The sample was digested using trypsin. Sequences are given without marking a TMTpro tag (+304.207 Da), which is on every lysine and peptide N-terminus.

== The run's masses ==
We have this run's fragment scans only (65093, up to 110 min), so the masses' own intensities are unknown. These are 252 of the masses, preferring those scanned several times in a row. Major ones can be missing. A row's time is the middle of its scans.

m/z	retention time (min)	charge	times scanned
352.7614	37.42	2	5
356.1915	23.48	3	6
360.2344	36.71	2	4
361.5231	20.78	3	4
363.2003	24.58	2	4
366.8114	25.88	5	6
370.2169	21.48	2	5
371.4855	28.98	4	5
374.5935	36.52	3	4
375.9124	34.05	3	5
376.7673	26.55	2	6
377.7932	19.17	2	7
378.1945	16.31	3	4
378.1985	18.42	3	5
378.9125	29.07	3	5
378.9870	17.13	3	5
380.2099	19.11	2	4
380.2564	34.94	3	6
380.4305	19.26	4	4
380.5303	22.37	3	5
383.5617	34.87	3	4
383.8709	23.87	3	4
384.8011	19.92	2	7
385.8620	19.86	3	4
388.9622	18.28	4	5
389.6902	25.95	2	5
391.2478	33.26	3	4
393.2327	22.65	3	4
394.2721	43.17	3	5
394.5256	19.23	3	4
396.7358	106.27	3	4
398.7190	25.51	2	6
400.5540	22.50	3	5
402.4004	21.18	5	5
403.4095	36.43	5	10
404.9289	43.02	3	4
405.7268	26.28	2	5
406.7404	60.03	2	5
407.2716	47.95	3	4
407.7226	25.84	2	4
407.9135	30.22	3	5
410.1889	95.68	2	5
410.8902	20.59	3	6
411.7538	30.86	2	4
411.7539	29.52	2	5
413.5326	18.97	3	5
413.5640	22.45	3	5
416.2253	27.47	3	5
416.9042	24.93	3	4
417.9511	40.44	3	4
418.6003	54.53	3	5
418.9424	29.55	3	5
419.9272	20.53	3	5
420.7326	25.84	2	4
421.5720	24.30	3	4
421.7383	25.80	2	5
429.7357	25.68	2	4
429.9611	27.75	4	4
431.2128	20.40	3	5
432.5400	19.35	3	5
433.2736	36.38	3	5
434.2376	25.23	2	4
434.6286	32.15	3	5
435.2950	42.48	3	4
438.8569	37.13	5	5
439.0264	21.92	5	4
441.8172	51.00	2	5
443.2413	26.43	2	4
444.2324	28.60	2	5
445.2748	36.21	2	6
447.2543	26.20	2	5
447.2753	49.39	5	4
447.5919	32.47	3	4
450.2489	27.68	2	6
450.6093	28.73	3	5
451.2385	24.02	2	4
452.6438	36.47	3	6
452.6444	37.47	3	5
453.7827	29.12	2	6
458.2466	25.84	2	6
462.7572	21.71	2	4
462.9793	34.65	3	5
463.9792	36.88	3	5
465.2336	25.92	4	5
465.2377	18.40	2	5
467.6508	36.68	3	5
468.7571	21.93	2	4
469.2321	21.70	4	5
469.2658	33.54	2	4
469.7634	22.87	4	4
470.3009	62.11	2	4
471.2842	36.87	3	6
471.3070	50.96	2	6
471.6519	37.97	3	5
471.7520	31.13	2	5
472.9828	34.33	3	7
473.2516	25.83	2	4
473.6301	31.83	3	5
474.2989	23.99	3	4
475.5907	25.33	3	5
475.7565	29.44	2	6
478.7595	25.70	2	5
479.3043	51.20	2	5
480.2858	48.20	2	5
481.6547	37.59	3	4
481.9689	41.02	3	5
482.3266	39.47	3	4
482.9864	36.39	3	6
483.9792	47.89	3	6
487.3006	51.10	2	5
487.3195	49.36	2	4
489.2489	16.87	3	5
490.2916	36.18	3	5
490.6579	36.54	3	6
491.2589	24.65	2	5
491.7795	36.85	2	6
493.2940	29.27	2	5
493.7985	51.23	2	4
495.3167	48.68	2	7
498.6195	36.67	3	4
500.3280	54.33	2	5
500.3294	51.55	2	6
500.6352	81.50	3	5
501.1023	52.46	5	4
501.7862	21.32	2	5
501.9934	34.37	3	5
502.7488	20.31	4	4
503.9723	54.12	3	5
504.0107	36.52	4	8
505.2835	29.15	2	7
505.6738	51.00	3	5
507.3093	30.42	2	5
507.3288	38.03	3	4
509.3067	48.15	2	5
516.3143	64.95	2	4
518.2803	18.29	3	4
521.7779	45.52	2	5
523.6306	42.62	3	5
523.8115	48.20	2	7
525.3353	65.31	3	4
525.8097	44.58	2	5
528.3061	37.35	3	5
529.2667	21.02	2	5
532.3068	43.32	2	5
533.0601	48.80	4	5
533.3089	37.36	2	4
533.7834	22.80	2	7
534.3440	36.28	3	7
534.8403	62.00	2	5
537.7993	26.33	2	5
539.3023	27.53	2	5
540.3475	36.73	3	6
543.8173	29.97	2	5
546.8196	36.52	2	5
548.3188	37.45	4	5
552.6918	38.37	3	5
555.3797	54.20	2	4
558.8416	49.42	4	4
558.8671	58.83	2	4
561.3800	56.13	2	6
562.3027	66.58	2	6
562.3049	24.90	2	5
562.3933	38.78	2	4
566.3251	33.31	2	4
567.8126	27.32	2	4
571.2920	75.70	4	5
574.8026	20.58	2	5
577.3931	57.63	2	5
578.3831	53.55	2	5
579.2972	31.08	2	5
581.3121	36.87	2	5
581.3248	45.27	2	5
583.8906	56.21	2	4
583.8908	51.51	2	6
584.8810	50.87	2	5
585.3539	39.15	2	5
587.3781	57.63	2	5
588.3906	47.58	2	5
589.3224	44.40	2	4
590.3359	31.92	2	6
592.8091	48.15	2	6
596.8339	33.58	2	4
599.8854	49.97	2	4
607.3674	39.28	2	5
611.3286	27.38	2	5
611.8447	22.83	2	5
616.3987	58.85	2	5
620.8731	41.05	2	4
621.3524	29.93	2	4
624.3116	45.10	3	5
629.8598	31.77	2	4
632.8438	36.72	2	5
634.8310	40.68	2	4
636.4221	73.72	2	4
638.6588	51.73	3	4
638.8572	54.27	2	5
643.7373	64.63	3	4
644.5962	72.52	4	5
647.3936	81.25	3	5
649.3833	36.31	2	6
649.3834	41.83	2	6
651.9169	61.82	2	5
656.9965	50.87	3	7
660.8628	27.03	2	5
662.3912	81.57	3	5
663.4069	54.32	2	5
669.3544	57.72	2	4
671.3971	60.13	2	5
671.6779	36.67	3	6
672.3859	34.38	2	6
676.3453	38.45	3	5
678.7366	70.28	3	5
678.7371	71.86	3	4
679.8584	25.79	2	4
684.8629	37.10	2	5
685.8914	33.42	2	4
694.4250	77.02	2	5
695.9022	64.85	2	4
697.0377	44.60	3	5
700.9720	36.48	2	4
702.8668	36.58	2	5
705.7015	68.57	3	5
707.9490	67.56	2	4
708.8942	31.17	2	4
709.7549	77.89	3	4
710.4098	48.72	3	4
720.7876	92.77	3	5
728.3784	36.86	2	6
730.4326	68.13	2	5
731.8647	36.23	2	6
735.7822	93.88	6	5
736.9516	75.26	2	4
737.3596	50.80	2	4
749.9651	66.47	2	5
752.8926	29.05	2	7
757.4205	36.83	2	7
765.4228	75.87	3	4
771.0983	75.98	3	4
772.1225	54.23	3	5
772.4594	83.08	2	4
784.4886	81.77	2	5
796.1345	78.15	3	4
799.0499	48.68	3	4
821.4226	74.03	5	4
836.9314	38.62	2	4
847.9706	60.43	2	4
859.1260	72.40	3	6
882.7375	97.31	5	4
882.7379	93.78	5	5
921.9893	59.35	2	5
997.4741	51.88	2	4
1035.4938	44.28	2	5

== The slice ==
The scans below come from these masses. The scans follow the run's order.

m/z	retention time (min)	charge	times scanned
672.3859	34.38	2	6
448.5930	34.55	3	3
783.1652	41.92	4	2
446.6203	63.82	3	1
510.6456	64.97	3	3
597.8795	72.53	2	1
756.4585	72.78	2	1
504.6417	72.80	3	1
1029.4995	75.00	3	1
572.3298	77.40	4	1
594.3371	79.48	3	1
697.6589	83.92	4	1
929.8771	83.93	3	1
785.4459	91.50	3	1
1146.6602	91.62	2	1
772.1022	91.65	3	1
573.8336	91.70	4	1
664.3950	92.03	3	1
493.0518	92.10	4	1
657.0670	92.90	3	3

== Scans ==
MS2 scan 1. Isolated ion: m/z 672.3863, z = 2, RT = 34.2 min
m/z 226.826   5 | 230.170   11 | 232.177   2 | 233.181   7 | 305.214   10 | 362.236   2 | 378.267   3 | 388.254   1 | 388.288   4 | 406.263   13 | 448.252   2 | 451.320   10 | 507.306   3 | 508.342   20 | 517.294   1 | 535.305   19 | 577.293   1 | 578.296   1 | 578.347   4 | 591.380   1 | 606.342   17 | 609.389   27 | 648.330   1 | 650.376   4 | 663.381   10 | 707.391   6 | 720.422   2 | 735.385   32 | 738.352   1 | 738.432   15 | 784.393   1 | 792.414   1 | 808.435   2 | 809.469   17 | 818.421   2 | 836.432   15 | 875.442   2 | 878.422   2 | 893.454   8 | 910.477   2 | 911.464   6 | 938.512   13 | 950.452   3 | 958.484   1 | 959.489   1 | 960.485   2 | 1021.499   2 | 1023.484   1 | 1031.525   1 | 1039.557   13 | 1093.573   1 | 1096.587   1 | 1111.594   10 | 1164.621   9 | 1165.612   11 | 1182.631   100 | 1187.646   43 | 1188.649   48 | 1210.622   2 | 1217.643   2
Candidates:
1. TEAETGK, 99%
Annotated peaks:
305.214,whole tag
378.267,a1
406.263,b1
451.320,y1
507.306,a2
508.342,y2
517.294,b2-H2O
535.305,b2
578.347,a3
591.380,y3-H2O
606.342,b3
609.389,y3
663.381,parent-H2O²⁺
707.391,a4
720.422,y4-H2O
735.385,b4
738.432,y4
808.435,a5
809.469,y5
818.421,b5-H2O
836.432,b5
875.442,b6-H2O
893.454,b6
938.512,y6

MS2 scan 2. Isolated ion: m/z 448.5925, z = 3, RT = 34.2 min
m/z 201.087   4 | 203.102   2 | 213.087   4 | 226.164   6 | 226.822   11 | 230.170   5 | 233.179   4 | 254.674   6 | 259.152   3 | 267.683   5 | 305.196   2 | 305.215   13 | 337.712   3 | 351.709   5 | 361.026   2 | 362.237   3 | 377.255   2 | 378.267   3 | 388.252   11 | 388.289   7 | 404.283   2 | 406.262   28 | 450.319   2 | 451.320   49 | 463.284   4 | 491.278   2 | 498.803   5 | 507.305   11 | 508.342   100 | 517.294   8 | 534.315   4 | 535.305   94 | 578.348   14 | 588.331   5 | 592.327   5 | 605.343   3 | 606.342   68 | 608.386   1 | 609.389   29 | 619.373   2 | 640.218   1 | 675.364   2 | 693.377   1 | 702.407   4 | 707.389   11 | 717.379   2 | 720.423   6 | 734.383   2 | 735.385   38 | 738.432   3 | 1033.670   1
The same neutral mass as scan 1, at another charge and at about the same time. Shared peaks include that scan's b1, b2, b3, b4, y1, y2, y3 and y4.
Candidates:
1. TEAETGK, 99%
Annotated peaks:
201.087,int. EA
226.164,y1²⁺
254.674,y2²⁺
305.196,y3²⁺
305.215,whole tag
378.267,a1
406.262,b1
451.320,y1
507.305,a2
508.342,y2
517.294,b2-H2O
535.305,b2
578.348,a3
588.331,b3-H2O
606.342,b3
609.389,y3
707.389,a4
717.379,b4-H2O
720.423,y4-H2O
735.385,b4
738.432,y4

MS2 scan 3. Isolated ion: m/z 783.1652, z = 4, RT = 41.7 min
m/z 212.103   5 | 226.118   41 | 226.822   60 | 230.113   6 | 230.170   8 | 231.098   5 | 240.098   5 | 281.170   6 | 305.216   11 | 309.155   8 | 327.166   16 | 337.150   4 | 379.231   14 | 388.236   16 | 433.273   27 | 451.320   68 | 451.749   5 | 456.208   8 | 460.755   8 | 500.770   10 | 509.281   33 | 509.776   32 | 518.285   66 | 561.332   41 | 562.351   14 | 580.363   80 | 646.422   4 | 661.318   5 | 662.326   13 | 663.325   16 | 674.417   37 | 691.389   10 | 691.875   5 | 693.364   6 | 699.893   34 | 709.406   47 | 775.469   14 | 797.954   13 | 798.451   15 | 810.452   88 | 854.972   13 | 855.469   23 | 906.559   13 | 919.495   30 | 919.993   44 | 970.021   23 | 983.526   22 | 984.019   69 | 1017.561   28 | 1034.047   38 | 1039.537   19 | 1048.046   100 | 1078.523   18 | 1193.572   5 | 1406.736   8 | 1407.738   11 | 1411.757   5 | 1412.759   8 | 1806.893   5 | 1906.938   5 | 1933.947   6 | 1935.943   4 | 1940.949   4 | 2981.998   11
Candidates:
1. QQITQNPQRPVNEQQ(deam)PQTEEK, 45%
2. QQITQNPQRPVNEQ(deam)QPQTEEK, 35%
3. QQITQNPQRPVN(deam)EQQPQTEEK, 20%
The peaks do not settle the modification site.
Annotated peaks for the first candidate:
212.103,int. NP
226.118,int. PQ
230.113,int. TQ
231.098,int. TE
305.216,whole tag
309.155,int. PQT-H2O
327.166,int. PQT
433.273,b1
451.320,y1
456.208,int. Q(deam)PQT
460.755,y5-H2O²⁺
509.281,y6-H2O²⁺
509.776,y6-NH3²⁺
518.285,y6²⁺
561.332,b2
562.351,y2-H2O
580.363,y2
646.422,a3
674.417,b3
691.389,y3-H2O
699.893,b9²⁺
709.406,y3
775.469,b4
797.954,b11²⁺
798.451,b11²⁺ 13C
810.452,y4
854.972,b12²⁺
855.469,b12²⁺ 13C
919.495,b13²⁺
919.993,b13²⁺ 13C
983.526,b14²⁺
1017.561,b6
1039.537,b15-NH3²⁺
1048.046,b15²⁺

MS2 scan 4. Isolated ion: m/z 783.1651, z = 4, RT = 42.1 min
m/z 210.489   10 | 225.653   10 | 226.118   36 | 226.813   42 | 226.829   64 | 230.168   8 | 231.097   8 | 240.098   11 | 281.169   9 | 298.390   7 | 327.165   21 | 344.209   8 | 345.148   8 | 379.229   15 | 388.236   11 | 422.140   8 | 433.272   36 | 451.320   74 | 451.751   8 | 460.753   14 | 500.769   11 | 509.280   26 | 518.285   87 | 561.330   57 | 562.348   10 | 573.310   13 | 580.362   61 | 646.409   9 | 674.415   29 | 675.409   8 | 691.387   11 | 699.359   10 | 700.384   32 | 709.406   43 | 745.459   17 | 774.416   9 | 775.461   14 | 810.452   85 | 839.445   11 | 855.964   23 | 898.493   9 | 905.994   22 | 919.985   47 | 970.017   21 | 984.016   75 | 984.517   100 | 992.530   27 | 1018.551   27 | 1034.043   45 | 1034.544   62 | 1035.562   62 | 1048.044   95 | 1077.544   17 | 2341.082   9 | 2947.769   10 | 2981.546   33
Candidates:
1. QQITQN(deam)PQRPVNEQQPQTEEK, 60%
2. QQITQ(deam)NPQRPVNEQQPQTEEK, 25%
3. QQITQNPQ(deam)RPVNEQQPQTEEK, 10%
The peaks do not settle the modification site.
Annotated peaks for the first candidate:
226.118,int. PQ
231.097,int. TE
327.165,int. PQT
433.272,b1
451.320,y1
460.753,y5-H2O²⁺
509.280,y6-H2O²⁺
518.285,y6²⁺
561.330,b2
562.348,y2-H2O
573.310,y7-H2O²⁺
580.362,y2
674.415,b3
691.387,y3-H2O
700.384,b9²⁺
709.406,y3
775.461,b4
810.452,y4
919.985,b13²⁺
984.016,b14²⁺
984.517,b14²⁺ 13C
1018.551,b6
1035.562,y6
1048.044,b15²⁺

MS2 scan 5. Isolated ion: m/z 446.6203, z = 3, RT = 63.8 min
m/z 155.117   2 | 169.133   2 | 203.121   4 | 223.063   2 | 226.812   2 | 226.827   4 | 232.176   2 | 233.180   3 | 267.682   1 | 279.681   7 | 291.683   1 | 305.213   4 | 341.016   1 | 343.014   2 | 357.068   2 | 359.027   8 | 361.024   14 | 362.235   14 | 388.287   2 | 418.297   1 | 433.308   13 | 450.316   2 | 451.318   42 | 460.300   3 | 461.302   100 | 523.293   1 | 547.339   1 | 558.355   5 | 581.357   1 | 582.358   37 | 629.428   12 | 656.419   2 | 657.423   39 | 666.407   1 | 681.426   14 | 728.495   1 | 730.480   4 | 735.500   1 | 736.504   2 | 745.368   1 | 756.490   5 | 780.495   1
Candidates:
1. GVPVVMK, 99%
Annotated peaks:
291.683,y2²⁺
305.213,whole tag
362.235,b1
433.308,a2
451.318,y1
461.302,b2
558.355,b3
582.358,y2
629.428,a4
657.423,b4
681.426,y3
728.495,a5
756.490,b5
780.495,y4

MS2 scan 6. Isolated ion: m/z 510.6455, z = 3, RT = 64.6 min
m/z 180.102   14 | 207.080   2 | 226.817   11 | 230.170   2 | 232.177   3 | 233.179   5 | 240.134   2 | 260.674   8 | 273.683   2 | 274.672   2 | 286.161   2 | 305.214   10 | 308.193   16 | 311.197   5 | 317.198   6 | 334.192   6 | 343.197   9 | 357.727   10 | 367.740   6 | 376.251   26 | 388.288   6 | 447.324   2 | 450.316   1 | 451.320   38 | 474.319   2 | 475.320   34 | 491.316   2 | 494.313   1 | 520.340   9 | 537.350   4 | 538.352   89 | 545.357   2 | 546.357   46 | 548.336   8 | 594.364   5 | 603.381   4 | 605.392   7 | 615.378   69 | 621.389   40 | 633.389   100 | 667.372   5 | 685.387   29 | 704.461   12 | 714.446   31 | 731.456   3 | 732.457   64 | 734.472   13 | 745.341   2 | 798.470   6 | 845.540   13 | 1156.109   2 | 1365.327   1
Candidates:
1. AVASVLM(ox)SK, 99%
Annotated peaks:
260.674,y2-H2O²⁺
305.214,whole tag
311.197,y3-CH4SO²⁺
334.192,y3-H2O²⁺
343.197,y3²⁺
376.251,b1
447.324,a2
451.320,y1
475.320,b2
520.340,y2-H2O
538.352,y2
546.357,b3
605.392,a4
615.378,b4-H2O
621.389,y3-CH4SO
633.389,b4
667.372,y3-H2O
685.387,y3
704.461,a5
714.446,b5-H2O
732.457,b5
734.472,y4-CH4SO
798.470,y4
845.540,b6

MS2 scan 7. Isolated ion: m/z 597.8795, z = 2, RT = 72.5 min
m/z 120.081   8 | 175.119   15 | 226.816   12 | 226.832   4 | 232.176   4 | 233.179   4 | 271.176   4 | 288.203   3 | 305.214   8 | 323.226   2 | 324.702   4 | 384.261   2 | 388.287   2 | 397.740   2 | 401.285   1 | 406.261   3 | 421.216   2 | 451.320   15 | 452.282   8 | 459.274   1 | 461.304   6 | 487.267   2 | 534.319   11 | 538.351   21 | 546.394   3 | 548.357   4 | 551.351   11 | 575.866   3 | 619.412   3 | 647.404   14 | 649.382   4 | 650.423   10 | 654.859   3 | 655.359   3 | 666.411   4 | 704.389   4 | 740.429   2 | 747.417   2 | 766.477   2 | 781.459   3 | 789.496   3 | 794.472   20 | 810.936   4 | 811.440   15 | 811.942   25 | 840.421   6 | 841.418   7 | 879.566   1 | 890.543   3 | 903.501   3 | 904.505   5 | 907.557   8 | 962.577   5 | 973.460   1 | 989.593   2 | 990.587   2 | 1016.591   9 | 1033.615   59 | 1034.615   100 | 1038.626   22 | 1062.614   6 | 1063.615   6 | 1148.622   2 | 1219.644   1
Candidates:
1. TQIFIIR, 99%
Annotated peaks:
120.081,immonium F
175.119,y1
271.176,y2-NH3
288.203,y2
305.214,whole tag
384.261,y3-NH3
401.285,y3
406.261,b1
534.319,b2
548.357,y4
619.412,a3
647.404,b3
766.477,a4
789.496,y6
794.472,b4
879.566,a5
907.557,b5

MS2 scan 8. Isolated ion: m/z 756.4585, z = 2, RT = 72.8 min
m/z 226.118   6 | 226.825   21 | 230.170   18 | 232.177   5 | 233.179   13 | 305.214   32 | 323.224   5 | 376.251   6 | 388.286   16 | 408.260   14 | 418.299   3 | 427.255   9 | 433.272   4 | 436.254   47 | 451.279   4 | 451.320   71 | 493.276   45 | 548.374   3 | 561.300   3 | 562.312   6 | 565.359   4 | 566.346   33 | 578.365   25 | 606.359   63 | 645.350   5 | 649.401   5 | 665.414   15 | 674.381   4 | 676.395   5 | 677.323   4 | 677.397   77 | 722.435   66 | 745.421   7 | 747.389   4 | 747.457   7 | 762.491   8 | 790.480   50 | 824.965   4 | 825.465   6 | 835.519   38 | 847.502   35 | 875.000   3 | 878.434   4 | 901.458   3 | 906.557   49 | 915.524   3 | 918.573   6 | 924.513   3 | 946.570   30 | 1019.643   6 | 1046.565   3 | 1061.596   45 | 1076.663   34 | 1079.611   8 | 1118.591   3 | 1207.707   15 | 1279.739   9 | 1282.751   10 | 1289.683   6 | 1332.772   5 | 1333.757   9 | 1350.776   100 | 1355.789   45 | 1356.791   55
Candidates:
1. MGIALGVDK, 99%
Annotated peaks:
305.214,whole tag
408.260,a1
436.254,b1
451.320,y1
493.276,b2
566.346,y2
578.365,a3
606.359,b3
649.401,a4
665.414,y3
677.397,b4
722.435,y4
747.457,parent-H2O²⁺
762.491,a5
790.480,b5
835.519,y5
847.502,b6
906.557,y6
918.573,a7
946.570,b7
1019.643,y7
1061.596,b8
1076.663,y8

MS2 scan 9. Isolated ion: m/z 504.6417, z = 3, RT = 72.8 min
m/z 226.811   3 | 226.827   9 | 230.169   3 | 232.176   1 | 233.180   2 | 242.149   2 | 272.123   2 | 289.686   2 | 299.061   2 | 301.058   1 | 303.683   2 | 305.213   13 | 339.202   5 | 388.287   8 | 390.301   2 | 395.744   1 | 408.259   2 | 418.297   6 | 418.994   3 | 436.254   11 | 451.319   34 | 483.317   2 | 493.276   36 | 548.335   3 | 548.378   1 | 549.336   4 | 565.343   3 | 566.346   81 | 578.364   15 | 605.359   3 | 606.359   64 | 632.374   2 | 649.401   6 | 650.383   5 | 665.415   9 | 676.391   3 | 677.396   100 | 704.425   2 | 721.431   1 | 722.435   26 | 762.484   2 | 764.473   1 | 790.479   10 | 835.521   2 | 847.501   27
Same neutral mass as scan 8, at another charge and at about the same time. Shared peaks include scan 8's b4, b5, b6, y1, y2, y3, y4 and y5.
Candidates:
1. MGIALGVDK, 99%
Annotated peaks:
242.149,int. GIA
272.123,int. GVD
305.213,whole tag
408.259,a1
436.254,b1
451.319,y1
493.276,b2
548.335,y2-H2O
566.346,y2
578.364,a3
606.359,b3
649.401,a4
665.415,y3
677.396,b4
704.425,y4-H2O
722.435,y4
762.484,a5
790.479,b5
835.521,y5
847.501,b6

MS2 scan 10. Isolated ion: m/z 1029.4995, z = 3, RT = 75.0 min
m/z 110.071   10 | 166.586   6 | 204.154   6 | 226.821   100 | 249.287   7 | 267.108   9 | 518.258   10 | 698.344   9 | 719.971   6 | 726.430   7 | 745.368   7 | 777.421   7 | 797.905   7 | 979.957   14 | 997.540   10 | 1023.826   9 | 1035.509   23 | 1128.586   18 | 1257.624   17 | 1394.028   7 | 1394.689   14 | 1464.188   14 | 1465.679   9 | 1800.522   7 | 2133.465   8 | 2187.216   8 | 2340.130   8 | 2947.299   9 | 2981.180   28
Candidates:
1. LMNNEEISEEAQHEMAAEAGINPVR, 90%
Annotated peaks:
110.071,immonium H
726.430,y7
777.421,b4
979.957,b14²⁺
997.540,y10
1023.826,parent-NH3³⁺
1035.509,b6
1128.586,y11
1257.624,y12
1394.689,y13

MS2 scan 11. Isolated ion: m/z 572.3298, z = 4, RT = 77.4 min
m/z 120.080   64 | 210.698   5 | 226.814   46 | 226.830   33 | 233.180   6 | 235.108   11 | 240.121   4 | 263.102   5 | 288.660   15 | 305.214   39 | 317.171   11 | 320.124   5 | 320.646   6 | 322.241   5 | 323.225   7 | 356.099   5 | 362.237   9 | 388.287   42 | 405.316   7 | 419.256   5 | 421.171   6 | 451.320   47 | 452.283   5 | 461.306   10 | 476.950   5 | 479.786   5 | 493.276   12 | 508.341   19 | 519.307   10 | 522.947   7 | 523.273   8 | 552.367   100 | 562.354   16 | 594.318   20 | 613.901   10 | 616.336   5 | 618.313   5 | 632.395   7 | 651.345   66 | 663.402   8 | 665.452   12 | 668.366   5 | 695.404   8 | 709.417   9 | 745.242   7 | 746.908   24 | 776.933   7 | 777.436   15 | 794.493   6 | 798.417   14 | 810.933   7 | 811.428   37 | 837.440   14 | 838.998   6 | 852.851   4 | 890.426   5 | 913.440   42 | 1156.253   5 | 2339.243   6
Candidates:
1. GMTGFDFKEITK, 99%
Annotated peaks:
120.080,immonium F
235.108,int. FD-CO
263.102,int. FD
305.214,whole tag
320.124,int. GFD
362.237,b1
421.171,int. TGFD
451.320,y1
493.276,b2
552.367,y2
562.354,int. KE
594.318,b3
613.901,y5²⁺
651.345,b4
665.452,y3
695.404,int. DFK
709.417,int. FKE
746.908,b8²⁺
794.493,y4
798.417,b5
811.428,b9²⁺
913.440,b6

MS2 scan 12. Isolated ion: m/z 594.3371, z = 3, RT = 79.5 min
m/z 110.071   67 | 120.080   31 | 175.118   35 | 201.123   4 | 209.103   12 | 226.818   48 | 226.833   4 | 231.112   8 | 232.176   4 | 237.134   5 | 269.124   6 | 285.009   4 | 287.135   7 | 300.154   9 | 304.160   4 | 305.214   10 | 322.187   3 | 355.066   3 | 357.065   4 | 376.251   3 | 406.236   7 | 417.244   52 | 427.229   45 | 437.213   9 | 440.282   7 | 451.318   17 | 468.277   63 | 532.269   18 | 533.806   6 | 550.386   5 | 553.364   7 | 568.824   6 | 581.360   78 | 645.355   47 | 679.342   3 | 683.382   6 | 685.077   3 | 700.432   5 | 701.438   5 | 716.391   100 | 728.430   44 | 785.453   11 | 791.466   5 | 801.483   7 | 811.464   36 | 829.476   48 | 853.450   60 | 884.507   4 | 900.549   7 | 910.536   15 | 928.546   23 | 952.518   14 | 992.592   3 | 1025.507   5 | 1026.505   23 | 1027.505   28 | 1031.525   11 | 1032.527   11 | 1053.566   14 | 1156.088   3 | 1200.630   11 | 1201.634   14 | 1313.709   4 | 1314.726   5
Candidates:
1. YIFTVHALDIER, 99%
Annotated peaks:
110.071,immonium H
120.080,immonium F
175.118,y1
201.123,int. TV
209.103,int. HA
237.134,int. VH
287.135,y2-NH3
300.154,int. ALD
304.160,y2
305.214,whole tag
322.187,int. HAL
417.244,y3
427.229,y7²⁺
437.213,int. HALD
440.282,a1
468.277,b1
532.269,y4
553.364,a2
568.824,b7²⁺
581.360,b2
645.355,y5
700.432,a3
716.391,y6
728.430,b3
801.483,a4
811.464,b4-H2O
829.476,b4
853.450,y7
900.549,a5
910.536,b5-H2O
928.546,b5
952.518,y8
1053.566,y9
1200.630,y10
1201.634,y10 13C
1313.709,y11

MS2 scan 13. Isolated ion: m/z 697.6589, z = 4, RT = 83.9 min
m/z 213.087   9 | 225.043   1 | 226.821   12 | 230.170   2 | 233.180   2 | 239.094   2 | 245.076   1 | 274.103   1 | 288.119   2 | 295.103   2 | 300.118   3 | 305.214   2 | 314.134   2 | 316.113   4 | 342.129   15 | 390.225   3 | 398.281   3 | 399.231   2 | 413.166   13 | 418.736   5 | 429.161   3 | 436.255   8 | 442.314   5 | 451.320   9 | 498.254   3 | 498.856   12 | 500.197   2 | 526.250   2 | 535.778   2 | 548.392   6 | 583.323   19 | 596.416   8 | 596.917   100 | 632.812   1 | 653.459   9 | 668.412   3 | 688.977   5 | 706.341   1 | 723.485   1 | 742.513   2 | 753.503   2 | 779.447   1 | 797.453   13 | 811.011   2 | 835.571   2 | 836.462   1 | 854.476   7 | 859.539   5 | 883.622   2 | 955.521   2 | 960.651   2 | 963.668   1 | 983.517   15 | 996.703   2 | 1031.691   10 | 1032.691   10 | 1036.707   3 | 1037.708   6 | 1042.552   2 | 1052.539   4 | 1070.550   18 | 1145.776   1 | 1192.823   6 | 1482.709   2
Candidates:
1. MFITGESPDEALPVLKK, 99%
Annotated peaks:
213.087,int. PD
245.076,int. DE
274.103,int. GES
288.119,int. TGE
300.118,int. SPD
305.214,whole tag
314.134,int. ESP
316.113,int. DEA
342.129,int. PDE
398.281,y5³⁺
413.166,int. PDEA
429.161,int. ESPD
436.255,b1
442.314,y2²⁺
451.320,y1
498.856,y3²⁺
526.250,int. PDEAL
548.392,y4²⁺
583.323,b2
596.917,y5²⁺
653.459,y6²⁺
668.412,a3
688.977,y7²⁺
742.513,int. PVLK
753.503,y8²⁺
779.447,b4-H2O
797.453,b4
811.011,y9²⁺
836.462,b5-H2O
854.476,b5
859.539,y10²⁺
883.622,y2
955.521,a6
983.517,b6
996.703,y3
1042.552,a7
1052.539,b7-H2O
1070.550,b7
1192.823,y5
1482.709,b11

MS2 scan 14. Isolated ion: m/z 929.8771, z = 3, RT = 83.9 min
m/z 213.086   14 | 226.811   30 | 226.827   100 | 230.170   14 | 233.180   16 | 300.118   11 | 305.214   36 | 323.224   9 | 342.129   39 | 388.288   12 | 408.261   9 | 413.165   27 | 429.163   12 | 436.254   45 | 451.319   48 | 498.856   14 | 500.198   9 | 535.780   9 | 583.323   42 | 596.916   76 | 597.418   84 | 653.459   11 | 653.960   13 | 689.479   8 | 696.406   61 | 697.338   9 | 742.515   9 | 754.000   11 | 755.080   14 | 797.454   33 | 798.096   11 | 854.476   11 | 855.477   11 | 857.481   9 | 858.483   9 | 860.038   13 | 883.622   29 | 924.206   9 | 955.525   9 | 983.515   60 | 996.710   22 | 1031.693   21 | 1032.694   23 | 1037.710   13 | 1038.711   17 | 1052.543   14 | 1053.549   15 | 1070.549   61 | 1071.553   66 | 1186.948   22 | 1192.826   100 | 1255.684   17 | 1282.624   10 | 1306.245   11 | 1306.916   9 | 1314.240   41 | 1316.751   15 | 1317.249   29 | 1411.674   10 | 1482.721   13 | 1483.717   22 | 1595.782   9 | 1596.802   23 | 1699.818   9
The same neutral mass as scan 13, at another charge and at about the same time. Recurring here: that scan's b11, y1, y2, y3, y3²⁺, y5, y5²⁺ and y6²⁺.
Candidates:
1. MFITGESPDEALPVLKK, 99%
Annotated peaks:
213.086,int. PD
300.118,int. SPD
305.214,whole tag
342.129,int. PDE
408.261,a1
413.165,int. PDEA
429.163,int. ESPD
436.254,b1
451.319,y1
498.856,y3²⁺
583.323,b2
596.916,y5²⁺
597.418,y5²⁺ 13C
653.459,y6²⁺
653.960,y6²⁺ 13C
696.406,b3
742.515,int. PVLK
797.454,b4
854.476,b5
855.477,b5 13C
883.622,y2
924.206,parent-NH3³⁺
955.525,a6
983.515,b6
996.710,y3
1052.543,b7-H2O
1053.549,b7-H2O 13C
1070.549,b7
1071.553,b7 13C
1192.826,y5
1282.624,b9
1411.674,b10
1482.721,b11
1483.717,b11 13C
1595.782,b12

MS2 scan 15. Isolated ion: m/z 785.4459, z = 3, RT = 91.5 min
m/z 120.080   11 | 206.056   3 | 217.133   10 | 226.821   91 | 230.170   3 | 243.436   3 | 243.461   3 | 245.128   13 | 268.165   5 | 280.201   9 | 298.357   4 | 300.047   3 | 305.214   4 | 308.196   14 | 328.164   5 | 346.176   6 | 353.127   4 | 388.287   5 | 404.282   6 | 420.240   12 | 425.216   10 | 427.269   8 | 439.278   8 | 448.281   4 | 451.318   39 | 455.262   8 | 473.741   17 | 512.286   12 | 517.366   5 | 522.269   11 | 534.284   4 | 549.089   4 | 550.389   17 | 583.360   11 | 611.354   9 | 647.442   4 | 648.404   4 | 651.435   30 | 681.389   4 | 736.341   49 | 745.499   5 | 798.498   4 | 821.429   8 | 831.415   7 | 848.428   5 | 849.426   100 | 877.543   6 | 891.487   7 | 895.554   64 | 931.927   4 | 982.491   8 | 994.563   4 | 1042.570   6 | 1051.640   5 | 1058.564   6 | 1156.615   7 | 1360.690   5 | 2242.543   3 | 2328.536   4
Candidates:
1. N(deam)NSDLPPLFGVPFTVK, 98%
Annotated peaks:
120.080,immonium F
217.133,int. PF-CO
245.128,int. PF
305.214,whole tag
308.196,int. LPP
328.164,int. PFT-H2O
346.176,int. PFT
420.240,b1
439.278,y5-H2O²⁺
448.281,y5²⁺
451.318,y1
455.262,int. PPLF
512.286,int. PPLFG
534.284,b2
550.389,y2
611.354,int. PPLFGV
651.435,y3
736.341,b4
798.498,y4
821.429,a5
831.415,b5-H2O
849.426,b5
877.543,y5-H2O
895.554,y5
1051.640,y7
1156.615,b8

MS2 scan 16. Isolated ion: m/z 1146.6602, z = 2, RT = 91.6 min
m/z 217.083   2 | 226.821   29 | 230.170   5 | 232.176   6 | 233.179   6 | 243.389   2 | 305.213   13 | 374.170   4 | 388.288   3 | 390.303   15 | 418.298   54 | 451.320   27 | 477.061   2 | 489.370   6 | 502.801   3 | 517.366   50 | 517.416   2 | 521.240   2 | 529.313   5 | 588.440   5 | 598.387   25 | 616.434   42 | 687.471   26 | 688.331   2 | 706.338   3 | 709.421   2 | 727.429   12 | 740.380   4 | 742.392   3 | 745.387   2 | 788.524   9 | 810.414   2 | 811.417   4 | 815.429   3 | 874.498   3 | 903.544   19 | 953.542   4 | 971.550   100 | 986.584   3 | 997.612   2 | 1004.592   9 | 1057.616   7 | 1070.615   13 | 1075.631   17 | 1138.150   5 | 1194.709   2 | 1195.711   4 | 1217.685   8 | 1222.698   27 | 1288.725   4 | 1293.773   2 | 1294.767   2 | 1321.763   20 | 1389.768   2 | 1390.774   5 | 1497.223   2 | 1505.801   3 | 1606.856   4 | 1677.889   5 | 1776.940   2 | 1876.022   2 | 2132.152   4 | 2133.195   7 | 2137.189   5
Candidates:
1. LVVATDTAFVPFEFK, 99%
Annotated peaks:
217.083,int. TD
305.213,whole tag
374.170,int. PFE
390.303,a1
418.298,b1
451.320,y1
489.370,a2
517.366,b2
521.240,int. PFEF
588.440,a3
598.387,y2
616.434,b3
687.471,b4
709.421,y3-H2O
727.429,y3
788.524,b5
874.498,y4
903.544,b6
953.542,y5-H2O
971.550,y5
986.584,b7-H2O
1004.592,b7
1057.616,b8-H2O
1070.615,y6
1075.631,b8
1138.150,parent-NH3²⁺
1194.709,a9
1217.685,y7
1222.698,b9
1288.725,y8
1293.773,a10
1294.767,a10 13C
1321.763,b10
1389.768,y9

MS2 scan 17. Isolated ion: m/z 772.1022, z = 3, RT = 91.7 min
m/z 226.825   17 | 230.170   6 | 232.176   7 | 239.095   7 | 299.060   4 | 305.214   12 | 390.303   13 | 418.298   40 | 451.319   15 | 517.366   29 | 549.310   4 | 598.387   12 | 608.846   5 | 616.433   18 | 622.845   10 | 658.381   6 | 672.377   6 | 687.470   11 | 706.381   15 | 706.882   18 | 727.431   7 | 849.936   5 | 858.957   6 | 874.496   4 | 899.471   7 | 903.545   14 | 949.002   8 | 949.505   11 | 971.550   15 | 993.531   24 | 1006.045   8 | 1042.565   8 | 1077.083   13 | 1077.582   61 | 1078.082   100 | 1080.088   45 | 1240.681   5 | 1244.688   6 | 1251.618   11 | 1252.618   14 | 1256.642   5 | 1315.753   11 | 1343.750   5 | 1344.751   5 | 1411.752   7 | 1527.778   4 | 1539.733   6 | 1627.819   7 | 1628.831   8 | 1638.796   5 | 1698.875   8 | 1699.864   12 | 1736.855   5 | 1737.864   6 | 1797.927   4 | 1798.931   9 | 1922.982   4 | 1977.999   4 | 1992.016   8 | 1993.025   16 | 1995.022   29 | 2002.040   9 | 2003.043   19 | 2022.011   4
Candidates: not identified

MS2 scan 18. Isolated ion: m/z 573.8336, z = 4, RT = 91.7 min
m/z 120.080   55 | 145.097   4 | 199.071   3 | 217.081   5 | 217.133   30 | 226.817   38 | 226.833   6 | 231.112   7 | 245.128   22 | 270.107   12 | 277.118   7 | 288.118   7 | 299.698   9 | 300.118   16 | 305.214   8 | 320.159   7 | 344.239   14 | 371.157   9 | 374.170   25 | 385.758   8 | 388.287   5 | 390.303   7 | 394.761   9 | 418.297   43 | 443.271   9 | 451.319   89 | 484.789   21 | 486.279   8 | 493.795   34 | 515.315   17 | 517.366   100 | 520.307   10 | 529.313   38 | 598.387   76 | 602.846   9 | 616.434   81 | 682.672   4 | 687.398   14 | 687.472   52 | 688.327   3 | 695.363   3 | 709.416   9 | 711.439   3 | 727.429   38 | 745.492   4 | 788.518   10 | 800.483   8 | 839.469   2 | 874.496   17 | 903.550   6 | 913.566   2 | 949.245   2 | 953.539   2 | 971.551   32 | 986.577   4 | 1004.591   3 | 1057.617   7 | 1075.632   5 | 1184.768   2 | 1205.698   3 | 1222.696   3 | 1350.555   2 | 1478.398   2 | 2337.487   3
Same neutral mass as scan 16, at another charge and at about the same time. The peaks in common include scan 16's b7, b8, b9, y1, y2, y3, y4 and y5.
Candidates:
1. LVVATDTAFVPFEFK, 99%
Annotated peaks:
120.080,immonium F
199.071,int. TD-H2O
217.081,int. TD
217.133,int. PF-CO
245.128,int. PF
270.107,int. ATD-H2O
277.118,int. FE
288.118,int. ATD
299.698,y2²⁺
305.214,whole tag
320.159,int. TAF
374.170,int. PFE
390.303,a1
418.297,b1
451.319,y1
486.279,y5²⁺
517.366,b2
598.387,y2
616.434,b3
687.472,b4
709.416,y3-H2O
727.429,y3
788.518,b5
874.496,y4
903.550,b6
953.539,y5-H2O
971.551,y5
986.577,b7-H2O
1004.591,b7
1057.617,b8-H2O
1075.632,b8
1222.696,b9

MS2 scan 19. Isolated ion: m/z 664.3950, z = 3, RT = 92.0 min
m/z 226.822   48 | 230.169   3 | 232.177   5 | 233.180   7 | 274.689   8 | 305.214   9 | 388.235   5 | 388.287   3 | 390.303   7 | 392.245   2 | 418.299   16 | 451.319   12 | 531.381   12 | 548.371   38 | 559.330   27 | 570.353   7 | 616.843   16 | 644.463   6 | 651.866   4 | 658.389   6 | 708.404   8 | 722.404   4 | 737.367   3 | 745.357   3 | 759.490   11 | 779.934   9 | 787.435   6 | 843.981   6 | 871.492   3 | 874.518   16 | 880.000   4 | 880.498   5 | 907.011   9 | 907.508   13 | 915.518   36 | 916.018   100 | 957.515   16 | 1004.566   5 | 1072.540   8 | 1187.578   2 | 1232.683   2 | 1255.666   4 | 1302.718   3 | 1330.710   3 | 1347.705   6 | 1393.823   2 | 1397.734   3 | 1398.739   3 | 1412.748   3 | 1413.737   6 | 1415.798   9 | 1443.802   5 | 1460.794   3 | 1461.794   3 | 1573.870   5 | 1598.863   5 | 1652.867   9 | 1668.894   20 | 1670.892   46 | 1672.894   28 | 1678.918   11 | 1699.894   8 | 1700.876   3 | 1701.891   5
Candidates: unidentified

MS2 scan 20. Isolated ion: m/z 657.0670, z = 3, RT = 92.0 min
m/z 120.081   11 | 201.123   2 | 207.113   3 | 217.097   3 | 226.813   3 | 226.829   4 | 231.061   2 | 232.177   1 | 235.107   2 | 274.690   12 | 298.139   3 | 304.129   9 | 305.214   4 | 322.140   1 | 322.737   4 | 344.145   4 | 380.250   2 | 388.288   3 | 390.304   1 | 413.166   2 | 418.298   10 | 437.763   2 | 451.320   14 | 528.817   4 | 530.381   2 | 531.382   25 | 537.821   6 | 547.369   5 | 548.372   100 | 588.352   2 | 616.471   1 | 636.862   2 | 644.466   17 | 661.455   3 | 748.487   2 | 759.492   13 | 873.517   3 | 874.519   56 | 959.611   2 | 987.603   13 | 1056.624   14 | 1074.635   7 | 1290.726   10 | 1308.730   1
Candidates:
1. LLIDDLSFSIPK, 99%
Annotated peaks:
120.081,immonium F
201.123,int. LS
207.113,int. SF-CO
217.097,int. SF-H2O
231.061,int. DD
235.107,int. SF
274.690,y2²⁺
304.129,int. SFS-H2O
305.214,whole tag
322.140,int. SFS
344.145,int. IDD
390.304,a1
418.298,b1
451.320,y1
531.382,b2
548.372,y2
616.471,a3
644.466,b3
661.455,y3
748.487,y4
759.492,b4
874.519,b5
959.611,a6
987.603,b6
1056.624,b7-H2O
1074.635,b7
1290.726,b9-H2O
1308.730,b9

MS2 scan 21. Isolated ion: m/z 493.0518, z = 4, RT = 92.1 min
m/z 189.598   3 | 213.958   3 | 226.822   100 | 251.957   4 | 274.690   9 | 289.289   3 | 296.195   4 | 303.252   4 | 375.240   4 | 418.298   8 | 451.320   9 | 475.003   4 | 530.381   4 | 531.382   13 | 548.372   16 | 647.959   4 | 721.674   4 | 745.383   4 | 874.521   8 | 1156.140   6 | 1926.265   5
Same neutral mass as scan 20, in a different charge state and at about the same time. The peaks in common include that scan's b1, b2, b5, y1, y2 and y2²⁺.
Candidates:
1. LLIDDLSFSIPK, 90%
Annotated peaks:
274.690,y2²⁺
418.298,b1
451.320,y1
531.382,b2
548.372,y2
874.521,b5

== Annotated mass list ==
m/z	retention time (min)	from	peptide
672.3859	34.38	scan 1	TEAETGK
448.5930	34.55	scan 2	TEAETGK
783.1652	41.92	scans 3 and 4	QQITQN(deam)PQRPVNEQQPQTEEK (site uncertain)
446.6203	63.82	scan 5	GVPVVMK
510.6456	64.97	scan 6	AVASVLM(ox)SK
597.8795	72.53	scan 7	TQIFIIR
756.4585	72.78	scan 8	MGIALGVDK
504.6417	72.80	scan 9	MGIALGVDK
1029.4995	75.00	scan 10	LMNNEEISEEAQHEMAAEAGINPVR
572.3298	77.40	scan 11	GMTGFDFKEITK
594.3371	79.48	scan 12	YIFTVHALDIER
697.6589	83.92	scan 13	MFITGESPDEALPVLKK
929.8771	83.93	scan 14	MFITGESPDEALPVLKK
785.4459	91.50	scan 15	N(deam)NSDLPPLFGVPFTVK
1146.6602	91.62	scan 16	LVVATDTAFVPFEFK
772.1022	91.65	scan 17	unassigned
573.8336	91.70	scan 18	LVVATDTAFVPFEFK
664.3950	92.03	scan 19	unassigned
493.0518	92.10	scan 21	LLIDDLSFSIPK
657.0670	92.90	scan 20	LLIDDLSFSIPK